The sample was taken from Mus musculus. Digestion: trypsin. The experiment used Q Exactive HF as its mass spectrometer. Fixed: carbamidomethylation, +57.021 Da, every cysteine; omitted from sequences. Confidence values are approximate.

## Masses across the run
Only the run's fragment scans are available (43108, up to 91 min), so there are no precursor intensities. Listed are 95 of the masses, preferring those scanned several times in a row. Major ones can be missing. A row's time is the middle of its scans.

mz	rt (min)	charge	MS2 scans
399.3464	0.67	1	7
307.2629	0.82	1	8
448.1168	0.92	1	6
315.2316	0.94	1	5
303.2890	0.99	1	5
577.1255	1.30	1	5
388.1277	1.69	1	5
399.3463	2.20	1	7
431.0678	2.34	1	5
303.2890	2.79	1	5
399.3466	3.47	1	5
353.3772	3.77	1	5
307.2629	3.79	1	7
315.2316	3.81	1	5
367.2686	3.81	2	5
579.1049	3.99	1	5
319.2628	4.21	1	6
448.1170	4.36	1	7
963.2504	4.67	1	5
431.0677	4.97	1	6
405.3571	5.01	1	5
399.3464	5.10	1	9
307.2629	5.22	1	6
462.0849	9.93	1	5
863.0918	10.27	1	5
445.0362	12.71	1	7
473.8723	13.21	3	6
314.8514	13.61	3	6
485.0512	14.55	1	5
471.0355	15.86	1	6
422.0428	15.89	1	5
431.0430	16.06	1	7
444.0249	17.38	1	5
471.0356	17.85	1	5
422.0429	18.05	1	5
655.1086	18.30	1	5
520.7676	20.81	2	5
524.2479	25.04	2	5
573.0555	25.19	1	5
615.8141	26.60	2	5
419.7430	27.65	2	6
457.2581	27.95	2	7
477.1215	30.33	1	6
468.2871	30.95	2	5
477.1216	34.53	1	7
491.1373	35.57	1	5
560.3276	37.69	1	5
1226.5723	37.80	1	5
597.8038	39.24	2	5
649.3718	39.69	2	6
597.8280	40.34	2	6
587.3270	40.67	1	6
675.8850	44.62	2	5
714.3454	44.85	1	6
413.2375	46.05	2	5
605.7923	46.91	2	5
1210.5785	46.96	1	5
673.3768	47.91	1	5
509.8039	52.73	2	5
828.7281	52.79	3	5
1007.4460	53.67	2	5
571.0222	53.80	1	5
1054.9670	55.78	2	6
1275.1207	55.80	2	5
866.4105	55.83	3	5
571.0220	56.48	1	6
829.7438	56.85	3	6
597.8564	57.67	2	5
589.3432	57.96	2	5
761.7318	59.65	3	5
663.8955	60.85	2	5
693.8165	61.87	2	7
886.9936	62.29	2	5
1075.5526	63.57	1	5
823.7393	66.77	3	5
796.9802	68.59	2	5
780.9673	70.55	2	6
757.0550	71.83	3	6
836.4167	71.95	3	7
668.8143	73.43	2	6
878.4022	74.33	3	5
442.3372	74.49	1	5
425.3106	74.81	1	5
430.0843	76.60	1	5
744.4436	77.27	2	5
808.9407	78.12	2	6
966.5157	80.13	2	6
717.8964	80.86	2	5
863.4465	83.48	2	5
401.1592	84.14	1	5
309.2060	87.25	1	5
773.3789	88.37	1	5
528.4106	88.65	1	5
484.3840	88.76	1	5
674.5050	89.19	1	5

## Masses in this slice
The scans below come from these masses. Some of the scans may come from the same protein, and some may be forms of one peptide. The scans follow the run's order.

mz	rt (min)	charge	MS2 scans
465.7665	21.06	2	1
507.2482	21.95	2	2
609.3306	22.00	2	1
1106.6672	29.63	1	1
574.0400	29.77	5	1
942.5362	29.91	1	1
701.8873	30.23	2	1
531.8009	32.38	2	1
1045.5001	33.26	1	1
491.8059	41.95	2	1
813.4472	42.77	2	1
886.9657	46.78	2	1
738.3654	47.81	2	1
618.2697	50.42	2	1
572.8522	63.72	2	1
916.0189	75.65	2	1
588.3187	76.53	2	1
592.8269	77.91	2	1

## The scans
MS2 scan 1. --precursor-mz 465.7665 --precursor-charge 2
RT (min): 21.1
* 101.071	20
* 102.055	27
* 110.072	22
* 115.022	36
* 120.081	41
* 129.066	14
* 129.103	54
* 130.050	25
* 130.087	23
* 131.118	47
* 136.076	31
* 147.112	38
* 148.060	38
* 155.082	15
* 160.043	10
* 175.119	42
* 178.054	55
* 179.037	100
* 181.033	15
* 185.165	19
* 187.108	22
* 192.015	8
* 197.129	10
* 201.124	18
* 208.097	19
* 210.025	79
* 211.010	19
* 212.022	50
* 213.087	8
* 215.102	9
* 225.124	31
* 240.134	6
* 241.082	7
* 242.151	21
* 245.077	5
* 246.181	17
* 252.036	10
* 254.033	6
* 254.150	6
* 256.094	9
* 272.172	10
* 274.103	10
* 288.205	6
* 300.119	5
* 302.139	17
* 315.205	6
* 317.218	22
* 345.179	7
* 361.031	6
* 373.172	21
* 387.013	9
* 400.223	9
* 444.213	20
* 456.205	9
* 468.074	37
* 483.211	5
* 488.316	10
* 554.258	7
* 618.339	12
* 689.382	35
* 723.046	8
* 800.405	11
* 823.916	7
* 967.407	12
Fragment ions: y1-H2O = 129.103, y1 = 147.112, y7 = 689.382, b2-NH3 = 225.124, y1-NH3 = 130.087, y3 = 317.218, b2 = 242.151, imm. Q = 101.071, y2 = 246.181, y6 = 618.339, y8-NH3 = 800.405, b4 = 400.223
Candidate peptides:
1. LQASDVAVK 99%

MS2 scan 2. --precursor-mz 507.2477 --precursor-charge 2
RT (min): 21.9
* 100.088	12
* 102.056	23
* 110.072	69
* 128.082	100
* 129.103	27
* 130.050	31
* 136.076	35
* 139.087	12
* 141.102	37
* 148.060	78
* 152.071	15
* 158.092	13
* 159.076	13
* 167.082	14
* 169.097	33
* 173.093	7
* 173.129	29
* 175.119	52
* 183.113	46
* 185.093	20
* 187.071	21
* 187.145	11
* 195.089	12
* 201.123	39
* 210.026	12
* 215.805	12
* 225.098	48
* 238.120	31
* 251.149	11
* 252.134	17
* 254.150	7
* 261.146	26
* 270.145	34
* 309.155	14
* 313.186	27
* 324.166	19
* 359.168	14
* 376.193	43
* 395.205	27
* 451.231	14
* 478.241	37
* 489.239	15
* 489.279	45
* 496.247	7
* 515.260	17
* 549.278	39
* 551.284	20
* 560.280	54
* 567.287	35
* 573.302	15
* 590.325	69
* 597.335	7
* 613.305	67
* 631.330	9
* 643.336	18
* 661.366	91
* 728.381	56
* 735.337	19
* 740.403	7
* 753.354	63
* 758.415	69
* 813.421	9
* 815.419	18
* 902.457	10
Fragment ions: y1 = 148.060, imm. H = 110.072, b8 = 753.354, b2 = 225.098, b6-H2O = 549.278, b5-H2O = 478.241, b6 = 567.287, y1-H2O = 130.050, b4 = 395.205, y2 = 261.146, imm. E = 102.056, b8-H2O = 735.337, b3 = 324.166, b5 = 496.247
Candidate peptides:
1. HSVATAADLE 99%

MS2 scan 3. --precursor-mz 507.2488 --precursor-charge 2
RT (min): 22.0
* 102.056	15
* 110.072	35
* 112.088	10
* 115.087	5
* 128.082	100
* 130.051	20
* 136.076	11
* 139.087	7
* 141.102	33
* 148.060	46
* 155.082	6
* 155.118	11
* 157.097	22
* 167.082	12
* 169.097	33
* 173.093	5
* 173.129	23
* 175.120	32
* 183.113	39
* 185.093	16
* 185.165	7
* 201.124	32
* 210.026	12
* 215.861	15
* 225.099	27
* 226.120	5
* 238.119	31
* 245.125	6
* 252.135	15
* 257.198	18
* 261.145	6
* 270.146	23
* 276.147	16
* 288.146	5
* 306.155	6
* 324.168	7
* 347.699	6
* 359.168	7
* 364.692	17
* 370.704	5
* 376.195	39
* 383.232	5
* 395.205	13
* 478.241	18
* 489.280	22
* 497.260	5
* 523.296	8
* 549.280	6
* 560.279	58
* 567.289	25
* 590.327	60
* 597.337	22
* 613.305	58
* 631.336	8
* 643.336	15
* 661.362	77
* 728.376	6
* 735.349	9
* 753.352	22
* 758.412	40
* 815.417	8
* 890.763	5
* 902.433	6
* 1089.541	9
Same precursor as scan 2 and at about the same time. Recurring here: that scan's b2, b3, b4, b6, b8, y1 and y2.
Fragment ions: y1 = 148.060, imm. H = 110.072, b2 = 225.099, b6 = 567.289, b8 = 753.352, y1-H2O = 130.051, b5-H2O = 478.241, imm. E = 102.056, b4 = 395.205, b8-H2O = 735.349, b3 = 324.168, y2 = 261.145, b6-H2O = 549.280, b3-H2O = 306.155
Candidate peptides:
1. HSVATAADLE 99%

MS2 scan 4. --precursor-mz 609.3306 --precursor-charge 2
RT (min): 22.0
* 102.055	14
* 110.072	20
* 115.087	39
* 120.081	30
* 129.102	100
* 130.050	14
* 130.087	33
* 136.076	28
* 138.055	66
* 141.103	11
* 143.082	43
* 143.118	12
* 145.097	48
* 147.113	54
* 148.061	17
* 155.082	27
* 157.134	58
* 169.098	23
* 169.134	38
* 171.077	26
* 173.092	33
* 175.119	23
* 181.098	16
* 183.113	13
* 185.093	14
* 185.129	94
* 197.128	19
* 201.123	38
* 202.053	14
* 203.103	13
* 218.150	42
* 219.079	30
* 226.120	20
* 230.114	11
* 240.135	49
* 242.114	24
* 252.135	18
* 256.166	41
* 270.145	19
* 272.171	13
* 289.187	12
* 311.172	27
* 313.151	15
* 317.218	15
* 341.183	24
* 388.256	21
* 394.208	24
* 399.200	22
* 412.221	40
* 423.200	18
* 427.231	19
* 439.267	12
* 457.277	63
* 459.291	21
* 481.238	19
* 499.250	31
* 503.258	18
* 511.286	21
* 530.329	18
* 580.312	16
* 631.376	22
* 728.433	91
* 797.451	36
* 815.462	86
Fragment ions: y1-H2O = 129.102, b2 = 185.129, y8 = 728.433, y9 = 815.462, a2 = 157.134, y1 = 147.113, y2 = 218.150, b3 = 256.166, internal PTAAA = 412.221, y2-NH3 = 201.123, y9-H2O = 797.451, y1-NH3 = 130.087, internal PTAA = 341.183, y7 = 631.376, y5 = 459.291, y4 = 388.256, internal PTAAAV = 511.286, internal PTA = 270.145, y6 = 530.329, internal PTA-H2O = 252.135, y3 = 317.218
Candidate peptides:
1. LAAM[Oxidation]SPTAAAVAK 99%

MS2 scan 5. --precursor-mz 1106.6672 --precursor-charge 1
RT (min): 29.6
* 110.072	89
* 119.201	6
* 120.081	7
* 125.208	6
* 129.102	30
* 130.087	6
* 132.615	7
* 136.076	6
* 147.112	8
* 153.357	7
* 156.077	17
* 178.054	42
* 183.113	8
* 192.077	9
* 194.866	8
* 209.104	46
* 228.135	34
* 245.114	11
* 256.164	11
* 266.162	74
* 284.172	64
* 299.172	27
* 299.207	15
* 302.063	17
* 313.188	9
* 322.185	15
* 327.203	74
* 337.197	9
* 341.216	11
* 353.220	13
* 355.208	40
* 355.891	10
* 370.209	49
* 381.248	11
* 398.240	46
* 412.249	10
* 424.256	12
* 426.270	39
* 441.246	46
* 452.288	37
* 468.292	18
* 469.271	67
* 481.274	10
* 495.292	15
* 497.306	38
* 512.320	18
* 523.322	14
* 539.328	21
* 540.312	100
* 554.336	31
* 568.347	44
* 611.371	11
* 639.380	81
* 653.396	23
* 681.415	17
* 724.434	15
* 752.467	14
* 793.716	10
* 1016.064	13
Fragment ions: imm. H = 110.072, b8 = 639.380, y2-H2O = 266.162, b4 = 327.203, y2 = 284.172, b7 = 568.347, y3 = 355.208, b5 = 426.270, b6 = 497.306, internal VAG = 228.135, y1-H2O = 129.102, internal AGVA = 299.172, y5 = 539.328, y4 = 468.292, a4 = 299.207, internal LAH = 322.185, b9 = 752.467, internal AAL = 256.164, y3-H2O = 337.197, internal VAAA = 313.188, y1 = 147.112
Candidate peptides:
1. VVAGVAAALAHK 99%

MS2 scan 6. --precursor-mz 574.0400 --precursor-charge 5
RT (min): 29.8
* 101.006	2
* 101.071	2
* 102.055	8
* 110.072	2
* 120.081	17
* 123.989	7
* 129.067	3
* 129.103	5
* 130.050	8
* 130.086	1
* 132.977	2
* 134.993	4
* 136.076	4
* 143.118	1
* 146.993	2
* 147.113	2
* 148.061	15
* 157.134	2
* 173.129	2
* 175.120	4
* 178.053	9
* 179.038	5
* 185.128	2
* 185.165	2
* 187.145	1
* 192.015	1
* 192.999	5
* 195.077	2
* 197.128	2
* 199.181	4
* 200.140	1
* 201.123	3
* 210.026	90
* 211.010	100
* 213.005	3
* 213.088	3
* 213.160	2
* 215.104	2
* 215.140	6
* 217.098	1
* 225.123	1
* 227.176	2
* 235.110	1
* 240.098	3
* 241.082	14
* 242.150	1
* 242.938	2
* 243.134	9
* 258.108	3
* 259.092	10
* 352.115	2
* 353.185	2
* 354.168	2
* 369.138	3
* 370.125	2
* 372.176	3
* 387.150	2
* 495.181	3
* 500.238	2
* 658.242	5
Fragment ions: none made
Candidate peptides: unassigned

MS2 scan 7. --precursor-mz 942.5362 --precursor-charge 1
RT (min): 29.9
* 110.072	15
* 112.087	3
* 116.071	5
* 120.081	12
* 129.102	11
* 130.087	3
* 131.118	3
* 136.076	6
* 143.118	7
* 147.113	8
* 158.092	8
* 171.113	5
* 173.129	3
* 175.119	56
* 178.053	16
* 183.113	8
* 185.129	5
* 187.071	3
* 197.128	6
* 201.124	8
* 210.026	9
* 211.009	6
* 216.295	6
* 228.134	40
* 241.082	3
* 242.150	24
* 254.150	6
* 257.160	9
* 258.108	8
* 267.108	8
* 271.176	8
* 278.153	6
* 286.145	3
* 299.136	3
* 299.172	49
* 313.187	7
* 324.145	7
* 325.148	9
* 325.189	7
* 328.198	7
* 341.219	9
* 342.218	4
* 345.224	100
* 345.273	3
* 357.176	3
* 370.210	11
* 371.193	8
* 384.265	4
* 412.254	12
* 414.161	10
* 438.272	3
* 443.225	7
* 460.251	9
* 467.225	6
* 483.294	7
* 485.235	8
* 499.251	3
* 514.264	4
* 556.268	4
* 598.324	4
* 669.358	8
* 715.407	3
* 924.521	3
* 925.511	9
Fragment ions: y3 = 345.224, y1 = 175.119, b4 = 299.172, b3 = 228.134, internal AVA = 242.150, b5 = 412.254, parent-NH3 = 925.511, y4 = 460.251, internal ADA = 258.108, internal AIAD = 371.193, a4 = 271.176, b8 = 669.358, internal AV-CO = 143.118, b6 = 483.294, internal AI = 185.129, internal AV = 171.113, b7 = 598.324, y5-NH3 = 514.264, internal AD = 187.071, y7 = 715.407, internal ADAV = 357.176, parent-H2O = 924.521, imm. R-NH3 = 112.087
Candidate peptides:
1. GAVAIADAVR 99%

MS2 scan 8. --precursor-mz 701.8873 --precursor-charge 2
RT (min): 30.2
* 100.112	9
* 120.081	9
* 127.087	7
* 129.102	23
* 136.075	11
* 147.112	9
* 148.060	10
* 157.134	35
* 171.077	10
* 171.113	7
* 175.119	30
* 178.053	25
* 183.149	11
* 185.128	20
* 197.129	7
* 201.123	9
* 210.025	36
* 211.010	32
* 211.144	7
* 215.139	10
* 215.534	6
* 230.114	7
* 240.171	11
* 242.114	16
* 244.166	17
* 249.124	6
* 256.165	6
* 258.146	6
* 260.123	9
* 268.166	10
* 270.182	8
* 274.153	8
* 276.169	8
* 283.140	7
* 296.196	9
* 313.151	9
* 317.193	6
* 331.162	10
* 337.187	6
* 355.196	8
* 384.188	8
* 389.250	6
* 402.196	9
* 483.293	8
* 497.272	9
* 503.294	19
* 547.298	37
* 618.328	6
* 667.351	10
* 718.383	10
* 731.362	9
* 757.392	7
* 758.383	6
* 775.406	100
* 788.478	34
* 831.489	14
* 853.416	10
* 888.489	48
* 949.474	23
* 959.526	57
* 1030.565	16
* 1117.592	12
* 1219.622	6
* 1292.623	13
Fragment ions: y8 = 775.406, y10 = 959.526, y9 = 888.489, a2 = 157.134, y1 = 175.119, b2 = 185.128, y5 = 503.294, y11 = 1030.565, internal TSA-H2O = 242.114, y12 = 1117.592, b3-H2O = 268.166, y7 = 718.383, internal IT = 215.139, internal TSAA = 331.162, b6-H2O = 497.272, internal TSA = 260.123, internal TNSV = 402.196, b4-H2O = 355.196, y8-H2O = 757.392, internal IT-H2O = 197.129, internal IG = 171.113, internal SAA = 230.114, internal AAI = 256.165, y8-NH3 = 758.383, y3 = 317.193, internal SVA = 258.146
Candidate peptides:
1. AITSAAIGTNSVAAR 99%

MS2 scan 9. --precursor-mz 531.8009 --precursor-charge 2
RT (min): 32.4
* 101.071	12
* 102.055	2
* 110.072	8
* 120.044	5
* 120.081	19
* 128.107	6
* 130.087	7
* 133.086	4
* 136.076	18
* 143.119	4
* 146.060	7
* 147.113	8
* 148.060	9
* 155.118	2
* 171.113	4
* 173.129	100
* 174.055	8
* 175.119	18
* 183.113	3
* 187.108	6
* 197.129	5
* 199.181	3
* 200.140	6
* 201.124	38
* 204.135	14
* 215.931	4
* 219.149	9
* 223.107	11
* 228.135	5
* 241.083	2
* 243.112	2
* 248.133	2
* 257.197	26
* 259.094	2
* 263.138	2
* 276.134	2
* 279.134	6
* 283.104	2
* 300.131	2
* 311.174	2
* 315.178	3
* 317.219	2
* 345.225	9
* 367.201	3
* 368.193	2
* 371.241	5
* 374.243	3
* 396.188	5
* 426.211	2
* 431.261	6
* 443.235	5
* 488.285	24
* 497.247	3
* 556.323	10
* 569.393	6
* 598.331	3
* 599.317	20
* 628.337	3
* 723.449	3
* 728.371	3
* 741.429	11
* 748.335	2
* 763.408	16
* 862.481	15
Fragment ions: a2 = 173.129, b2 = 201.124, y6 = 488.285, y7-NH3 = 599.317, imm. F = 120.081, y8 = 763.408, y9 = 862.481, y2 = 204.135, imm. Q = 101.071, y1 = 147.113, y1-NH3 = 130.087, y5 = 431.261, y2-NH3 = 187.108, internal GGL = 228.135, internal GL = 171.113, internal GL-CO = 143.119, y4 = 374.243, b8-H2O = 728.371, b2-H2O = 183.113, y3 = 317.219, internal FQ = 276.134, internal QGGG = 300.131
Candidate peptides:
1. TVVFQGGGLGK 99%

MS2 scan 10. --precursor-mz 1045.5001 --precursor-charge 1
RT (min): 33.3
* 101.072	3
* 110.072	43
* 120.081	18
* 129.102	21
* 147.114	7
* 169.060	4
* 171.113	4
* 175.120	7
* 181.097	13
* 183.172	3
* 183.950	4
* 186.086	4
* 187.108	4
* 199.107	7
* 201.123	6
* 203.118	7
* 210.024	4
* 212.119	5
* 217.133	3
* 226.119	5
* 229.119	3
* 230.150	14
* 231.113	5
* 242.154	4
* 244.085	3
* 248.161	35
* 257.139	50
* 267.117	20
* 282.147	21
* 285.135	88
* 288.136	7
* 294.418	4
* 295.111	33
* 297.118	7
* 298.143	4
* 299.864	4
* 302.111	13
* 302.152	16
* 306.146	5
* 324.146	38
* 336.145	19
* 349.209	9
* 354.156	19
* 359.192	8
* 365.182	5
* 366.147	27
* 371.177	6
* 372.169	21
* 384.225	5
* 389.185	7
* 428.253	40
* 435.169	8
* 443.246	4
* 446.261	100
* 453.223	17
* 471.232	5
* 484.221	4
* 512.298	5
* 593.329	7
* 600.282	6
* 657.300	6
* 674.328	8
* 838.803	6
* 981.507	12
Fragment ions: y4 = 446.261, y4-H2O = 428.253, y2 = 248.161, b2 = 295.111, b3 = 366.147, y1-H2O = 129.102, a2 = 267.117, imm. F = 120.081, b3-CH4SO = 302.152, y2-H2O = 230.150, parent-CH4SO = 981.507, y3 = 349.209, b4-H2O = 435.169, y5 = 593.329, b4-CH4SO = 389.185, internal FAS-H2O = 288.136, y1 = 147.114, b2-CH4SO = 231.113, internal FAS = 306.146
Candidate peptides:
1. M[Oxidation]FASFPTTK 99%

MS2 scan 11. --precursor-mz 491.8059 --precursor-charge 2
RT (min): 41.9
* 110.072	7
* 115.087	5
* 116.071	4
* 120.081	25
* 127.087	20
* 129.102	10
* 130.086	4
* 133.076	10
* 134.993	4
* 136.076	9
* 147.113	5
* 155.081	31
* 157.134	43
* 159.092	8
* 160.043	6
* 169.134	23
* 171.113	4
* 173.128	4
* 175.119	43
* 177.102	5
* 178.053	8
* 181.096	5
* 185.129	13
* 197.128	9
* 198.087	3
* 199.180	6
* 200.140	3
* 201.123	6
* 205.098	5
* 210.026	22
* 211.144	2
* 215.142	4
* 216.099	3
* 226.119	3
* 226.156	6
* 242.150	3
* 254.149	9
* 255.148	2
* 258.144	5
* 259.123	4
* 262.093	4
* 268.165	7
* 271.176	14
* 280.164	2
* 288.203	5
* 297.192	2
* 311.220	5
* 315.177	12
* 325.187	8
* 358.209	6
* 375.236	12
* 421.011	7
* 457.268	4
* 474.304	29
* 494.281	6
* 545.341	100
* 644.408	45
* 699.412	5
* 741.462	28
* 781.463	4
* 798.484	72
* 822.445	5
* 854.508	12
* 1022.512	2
Fragment ions: y5 = 545.341, y8 = 798.484, y6 = 644.408, y1 = 175.119, a2 = 157.134, internal GP = 155.081, y4 = 474.304, y7 = 741.462, internal PV-CO = 169.134, internal GP-CO = 127.087, y2-NH3 = 271.176, b2 = 185.129, y3 = 375.236, internal PV = 197.128, internal GPV = 254.149, internal GPVA = 325.187, internal LGP = 268.165, y3-NH3 = 358.209, internal SL = 201.123, y2 = 288.203, internal AVS = 258.144, internal LG = 171.113, internal SL-CO = 173.128, y8-NH3 = 781.463, b3 = 242.150
Candidate peptides:
1. ALGPVAVSLR 99%

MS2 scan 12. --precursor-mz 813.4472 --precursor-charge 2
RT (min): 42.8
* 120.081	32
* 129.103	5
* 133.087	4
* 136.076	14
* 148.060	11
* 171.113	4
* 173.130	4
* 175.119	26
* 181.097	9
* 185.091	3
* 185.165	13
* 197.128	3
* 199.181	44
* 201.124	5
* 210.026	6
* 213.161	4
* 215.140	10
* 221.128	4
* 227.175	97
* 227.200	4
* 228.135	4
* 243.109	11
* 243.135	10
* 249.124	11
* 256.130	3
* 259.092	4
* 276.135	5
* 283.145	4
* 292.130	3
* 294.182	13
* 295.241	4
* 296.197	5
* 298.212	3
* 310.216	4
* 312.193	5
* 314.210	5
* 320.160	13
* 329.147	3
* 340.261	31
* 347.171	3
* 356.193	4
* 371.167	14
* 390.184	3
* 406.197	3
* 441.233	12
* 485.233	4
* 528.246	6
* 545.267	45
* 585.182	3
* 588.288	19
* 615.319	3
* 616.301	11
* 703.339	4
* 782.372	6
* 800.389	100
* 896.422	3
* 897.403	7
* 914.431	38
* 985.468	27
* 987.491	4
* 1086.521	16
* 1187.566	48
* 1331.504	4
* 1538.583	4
Fragment ions: y8 = 800.389, b2 = 227.175, y12 = 1187.566, y5 = 545.267, a2 = 199.181, y9 = 914.431, b3 = 340.261, y10 = 985.468, y1 = 175.119, y11 = 1086.521, internal LV-CO = 185.165, y6 = 616.301, y9-NH3 = 897.403, y8-H2O = 782.372, y5-NH3 = 528.246, internal LVT-H2O = 296.197, internal LVT = 314.210, internal VT = 201.124, y7 = 703.339, internal LV = 213.161, internal VT-CO = 173.130, y9-H2O = 896.422, internal PS = 185.091, internal PSA = 256.130
Candidate peptides:
1. LLLVTTANPSAPGTDR 99%

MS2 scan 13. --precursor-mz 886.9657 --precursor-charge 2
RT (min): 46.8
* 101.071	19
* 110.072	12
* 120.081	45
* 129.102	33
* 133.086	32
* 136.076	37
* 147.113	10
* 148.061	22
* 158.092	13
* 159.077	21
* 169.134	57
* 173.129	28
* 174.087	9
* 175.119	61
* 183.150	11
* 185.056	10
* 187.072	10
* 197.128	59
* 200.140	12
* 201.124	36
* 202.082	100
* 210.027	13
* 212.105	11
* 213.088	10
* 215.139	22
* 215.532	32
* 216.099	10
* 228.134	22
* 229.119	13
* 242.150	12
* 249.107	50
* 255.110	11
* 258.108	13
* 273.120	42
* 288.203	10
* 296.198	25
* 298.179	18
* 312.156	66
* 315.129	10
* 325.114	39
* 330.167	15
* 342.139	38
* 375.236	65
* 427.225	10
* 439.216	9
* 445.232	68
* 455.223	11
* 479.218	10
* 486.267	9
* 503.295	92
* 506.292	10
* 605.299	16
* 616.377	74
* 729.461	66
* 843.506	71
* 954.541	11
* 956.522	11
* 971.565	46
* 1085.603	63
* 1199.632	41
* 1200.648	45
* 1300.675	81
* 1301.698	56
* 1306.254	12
Fragment ions: b2 = 202.082, y4 = 503.295, y5 = 616.377, y7 = 843.506, y6 = 729.461, y3 = 375.236, y9 = 1085.603, y1 = 175.119, internal LT-H2O = 197.128, y8 = 971.565, b3 = 273.120, b4-H2O = 342.139, internal SL = 201.124, internal SL-CO = 173.129, internal LT = 215.139, internal NL = 228.134, internal AS = 159.077, imm. Q = 101.071, y1-NH3 = 158.092, internal NL-CO = 200.140, internal IQ = 242.150, y8-NH3 = 954.541, b5-H2O = 455.223, b3-H2O = 255.110, b2-NH3 = 185.056, internal TN = 216.099, y2 = 288.203, y4-NH3 = 486.267, a2 = 174.087
Candidate peptides:
1. SNASLTNNQNLIQSLR 99%

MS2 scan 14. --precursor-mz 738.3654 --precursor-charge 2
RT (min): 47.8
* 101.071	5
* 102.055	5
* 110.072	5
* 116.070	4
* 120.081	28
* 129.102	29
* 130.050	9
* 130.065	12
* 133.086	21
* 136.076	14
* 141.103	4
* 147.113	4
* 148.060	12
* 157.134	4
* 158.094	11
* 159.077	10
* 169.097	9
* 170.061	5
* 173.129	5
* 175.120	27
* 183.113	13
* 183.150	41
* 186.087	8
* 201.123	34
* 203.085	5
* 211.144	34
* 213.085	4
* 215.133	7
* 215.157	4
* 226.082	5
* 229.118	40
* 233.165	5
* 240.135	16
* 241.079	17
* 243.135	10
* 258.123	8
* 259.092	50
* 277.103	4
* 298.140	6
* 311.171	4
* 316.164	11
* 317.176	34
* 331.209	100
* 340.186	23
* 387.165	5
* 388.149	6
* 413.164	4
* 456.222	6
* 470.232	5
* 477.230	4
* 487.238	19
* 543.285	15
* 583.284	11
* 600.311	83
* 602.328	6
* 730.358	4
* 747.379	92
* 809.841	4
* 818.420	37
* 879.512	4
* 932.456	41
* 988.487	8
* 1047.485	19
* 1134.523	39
Fragment ions: y3 = 331.209, y7 = 747.379, y6 = 600.311, y9 = 932.456, b2 = 229.118, y11 = 1134.523, y8 = 818.420, a2 = 201.123, imm. F = 120.081, y1 = 175.120, y10 = 1047.485, y5 = 543.285, y6-NH3 = 583.284, y1-NH3 = 158.094, internal NA = 186.087, internal SDNA = 388.149, y7-NH3 = 730.358, internal PD = 213.085
Candidate peptides:
1. LDLSDNAFGPDGVR 90%

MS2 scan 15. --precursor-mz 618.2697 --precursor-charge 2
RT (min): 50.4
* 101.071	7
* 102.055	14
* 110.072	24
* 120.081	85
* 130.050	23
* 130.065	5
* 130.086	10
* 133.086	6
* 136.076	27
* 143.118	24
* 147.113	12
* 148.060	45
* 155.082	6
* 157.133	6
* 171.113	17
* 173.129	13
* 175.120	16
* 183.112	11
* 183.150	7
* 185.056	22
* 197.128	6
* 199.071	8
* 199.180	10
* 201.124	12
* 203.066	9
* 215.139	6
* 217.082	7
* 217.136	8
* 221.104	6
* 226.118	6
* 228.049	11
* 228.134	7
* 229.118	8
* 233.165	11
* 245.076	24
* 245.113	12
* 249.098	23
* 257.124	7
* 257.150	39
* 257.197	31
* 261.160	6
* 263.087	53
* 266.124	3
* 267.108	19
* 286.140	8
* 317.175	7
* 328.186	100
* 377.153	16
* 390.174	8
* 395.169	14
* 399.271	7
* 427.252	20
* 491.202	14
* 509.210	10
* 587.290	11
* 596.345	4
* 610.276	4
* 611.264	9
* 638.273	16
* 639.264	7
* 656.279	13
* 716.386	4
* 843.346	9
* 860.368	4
Fragment ions: imm. F = 120.081, y2 = 263.087, y1 = 148.060, y2-H2O = 245.076, imm. H = 110.072, internal GL-CO = 143.118, y1-H2O = 130.050, b2-H2O = 249.098, b2 = 267.108, internal GL = 171.113, b3-H2O = 377.153, b5-H2O = 638.273, b4-H2O = 491.202, b3 = 395.169, a1 = 102.055, b5 = 656.279, internal LD-CO = 201.124, b4 = 509.210, b7-NH3 = 843.346, internal QNF = 390.174, internal LD = 229.118, internal GLD = 286.140, imm. Q = 101.071, b7 = 860.368, internal HQ = 266.124
Candidate peptides:
1. EHQNFFGLDE 99%

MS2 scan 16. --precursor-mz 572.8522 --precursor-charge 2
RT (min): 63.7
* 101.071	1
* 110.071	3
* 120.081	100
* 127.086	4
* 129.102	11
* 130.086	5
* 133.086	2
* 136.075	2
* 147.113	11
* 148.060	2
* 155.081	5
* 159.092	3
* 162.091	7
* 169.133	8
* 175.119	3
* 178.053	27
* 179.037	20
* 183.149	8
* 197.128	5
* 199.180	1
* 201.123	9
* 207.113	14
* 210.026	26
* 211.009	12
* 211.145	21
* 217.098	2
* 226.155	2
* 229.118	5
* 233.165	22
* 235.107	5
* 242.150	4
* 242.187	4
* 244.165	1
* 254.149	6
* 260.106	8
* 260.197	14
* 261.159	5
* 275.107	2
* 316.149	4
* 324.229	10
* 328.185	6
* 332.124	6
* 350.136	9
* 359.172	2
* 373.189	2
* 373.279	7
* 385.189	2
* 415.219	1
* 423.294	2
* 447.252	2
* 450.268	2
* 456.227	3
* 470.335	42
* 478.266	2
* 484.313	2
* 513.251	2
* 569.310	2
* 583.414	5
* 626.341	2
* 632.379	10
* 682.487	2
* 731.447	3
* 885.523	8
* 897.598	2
Fragment ions: imm. F = 120.081, y4 = 470.335, internal IP = 211.145, y2 = 260.197, a2 = 207.113, y1 = 147.113, y1-H2O = 129.102, internal IPL = 324.229, internal DI-CO = 201.123, b3 = 350.136, internal IP-CO = 183.149, b8 = 885.523, y3 = 373.279, internal DIV = 328.185, b3-H2O = 332.124, internal DI = 229.118, y5 = 583.414, y1-NH3 = 130.086, b2 = 235.107, internal SDI = 316.149, y2-H2O = 242.187, internal IVIP = 423.294, b2-H2O = 217.098, y6 = 682.487, internal SDIV = 415.219
Candidate peptides:
1. FSDIVIPLIK 99%

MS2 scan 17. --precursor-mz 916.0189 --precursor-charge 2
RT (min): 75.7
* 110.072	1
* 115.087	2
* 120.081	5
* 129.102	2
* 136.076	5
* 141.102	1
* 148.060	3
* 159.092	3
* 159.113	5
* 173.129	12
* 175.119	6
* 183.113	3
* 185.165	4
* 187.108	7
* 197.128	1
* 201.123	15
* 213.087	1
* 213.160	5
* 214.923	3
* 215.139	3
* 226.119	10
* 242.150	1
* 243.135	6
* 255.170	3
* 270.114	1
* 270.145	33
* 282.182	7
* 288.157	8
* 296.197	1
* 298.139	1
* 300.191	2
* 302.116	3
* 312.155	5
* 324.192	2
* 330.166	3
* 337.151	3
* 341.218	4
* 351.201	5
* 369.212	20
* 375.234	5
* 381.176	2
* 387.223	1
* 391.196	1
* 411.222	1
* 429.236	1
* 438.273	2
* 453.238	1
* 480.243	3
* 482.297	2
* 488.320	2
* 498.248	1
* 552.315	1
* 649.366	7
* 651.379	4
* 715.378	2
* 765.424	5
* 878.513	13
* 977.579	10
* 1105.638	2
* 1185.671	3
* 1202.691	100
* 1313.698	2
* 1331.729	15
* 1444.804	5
Fragment ions: y10 = 1202.691, b3-H2O = 270.145, b4-H2O = 369.212, b2 = 201.123, y11 = 1331.729, y7 = 878.513, a2 = 173.129, y8 = 977.579, internal PQ = 226.119, b3 = 288.157, internal LSV-H2O = 282.182, internal SV = 187.108, internal LE = 243.135, y1 = 175.119, y6 = 765.424, y12 = 1444.804, internal SV-CO = 159.113, imm. Y = 136.076, internal VL = 213.160, y3 = 375.234, y5 = 651.379, internal QVL = 341.218, internal VL-CO = 185.165, b2-H2O = 183.113, internal LE-CO = 215.139, y10-NH3 = 1185.671, y9 = 1105.638, internal PQVLNY = 715.378, internal LSV = 300.191, b5-H2O = 482.297, internal PQVL = 438.273, y4 = 488.320, internal LNY = 391.196, b4 = 387.223, internal PQVLN = 552.315, internal SVLE = 429.236
Candidate peptides:
1. SLSVLEPQVLNYLSLR 99%

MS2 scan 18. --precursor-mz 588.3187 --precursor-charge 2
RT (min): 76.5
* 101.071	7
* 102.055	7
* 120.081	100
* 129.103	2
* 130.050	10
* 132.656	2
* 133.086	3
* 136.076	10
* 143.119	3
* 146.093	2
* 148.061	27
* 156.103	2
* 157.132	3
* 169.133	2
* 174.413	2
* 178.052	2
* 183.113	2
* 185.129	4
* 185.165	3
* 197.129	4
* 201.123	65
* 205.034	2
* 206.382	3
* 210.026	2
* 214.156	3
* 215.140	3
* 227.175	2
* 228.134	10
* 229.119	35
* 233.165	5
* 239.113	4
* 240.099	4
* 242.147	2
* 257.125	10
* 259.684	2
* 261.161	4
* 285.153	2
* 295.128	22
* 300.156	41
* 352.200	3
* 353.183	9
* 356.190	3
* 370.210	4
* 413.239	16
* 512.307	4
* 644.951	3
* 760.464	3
Fragment ions: imm. F = 120.081, a2 = 201.123, b3 = 300.156, b2 = 229.119, y1 = 148.061, y2 = 295.128, b4 = 413.239, y1-H2O = 130.050, internal VQ = 228.134, internal QQ = 257.125, imm. E = 102.055, imm. Q = 101.071, internal LF-CO = 233.165, b5 = 512.307, internal IA = 185.129, internal LF = 261.161, internal QQL = 370.210, internal VQQ = 356.190, internal IA-CO = 157.132
Candidate peptides:
1. DIALVQQLFE 99%

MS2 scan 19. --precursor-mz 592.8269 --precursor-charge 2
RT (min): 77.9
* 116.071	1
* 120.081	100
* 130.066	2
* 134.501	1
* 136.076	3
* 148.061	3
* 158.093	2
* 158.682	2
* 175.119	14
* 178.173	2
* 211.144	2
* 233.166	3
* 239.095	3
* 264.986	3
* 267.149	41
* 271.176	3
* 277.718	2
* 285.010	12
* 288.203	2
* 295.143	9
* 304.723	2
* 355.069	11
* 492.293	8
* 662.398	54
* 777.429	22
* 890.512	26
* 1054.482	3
Fragment ions: imm. F = 120.081, y6 = 662.398, a2 = 267.149, y8 = 890.512, y7 = 777.429, y1 = 175.119, b2 = 295.143, y4 = 492.293, y2-NH3 = 271.176, y2 = 288.203, y1-NH3 = 158.093
Candidate peptides:
1. FFLDGLGFLR 99%

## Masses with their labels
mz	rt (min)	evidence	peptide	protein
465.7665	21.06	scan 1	LQASDVAVK	Tpr
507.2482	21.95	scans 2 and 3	HSVATAADLE	Ecpas
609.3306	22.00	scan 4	LAAM[Oxidation]SPTAAAVAK	Tpr
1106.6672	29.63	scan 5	VVAGVAAALAHK	a variant or close relative of Hbb-b1
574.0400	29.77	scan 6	not assigned	-
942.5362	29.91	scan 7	GAVAIADAVR	Rangap1
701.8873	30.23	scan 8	AITSAAIGTNSVAAR	Ecpas
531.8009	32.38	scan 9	TVVFQGGGLGK	Ecpas
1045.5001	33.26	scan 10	M[Oxidation]FASFPTTK	Hba (or a close relative)
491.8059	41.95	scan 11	ALGPVAVSLR	Sipa1
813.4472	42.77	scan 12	LLLVTTANPSAPGTDR	Sipa1
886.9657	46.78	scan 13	SNASLTNNQNLIQSLR	Tpr
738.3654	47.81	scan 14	LDLSDNAFGPDGVR	Rangap1
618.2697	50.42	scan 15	EHQNFFGLDE	Sipa1
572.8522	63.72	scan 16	FSDIVIPLIK	Ecpas
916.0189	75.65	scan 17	SLSVLEPQVLNYLSLR	Ecpas
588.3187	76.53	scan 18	DIALVQQLFE	Ecpas
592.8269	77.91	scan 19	FFLDGLGFLR	B4galnt1

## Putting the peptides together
- Scans 1, 4 and 13: 3 peptides of Nucleoprotein TPR (Tpr, F6ZDS4). These scans cover residues 243-251, 449-461 and 1459-1474 of its 2431 residues.
- Scans 2, 3, 8, 9, 16, 17 and 18: 6 peptides of Proteasome adapter and scaffold protein ECM29 (Ecpas, Q6PDI5). These scans cover residues 269-278, 432-441, 898-912, 1041-1051, 1298-1313 and 1649-1658 of its 1840 residues.
- Scans 7 and 14: 2 peptides of Ran GTPase-activating protein 1 (Rangap1, P46061). These scans cover residues 117-130 and 280-289 of its 589 residues.
- Scans 11, 12 and 15: 3 peptides of Signal-induced proliferation-associated protein 1 (Sipa1, P46062). These scans cover residues 223-242 and 853-868 of its 1037 residues.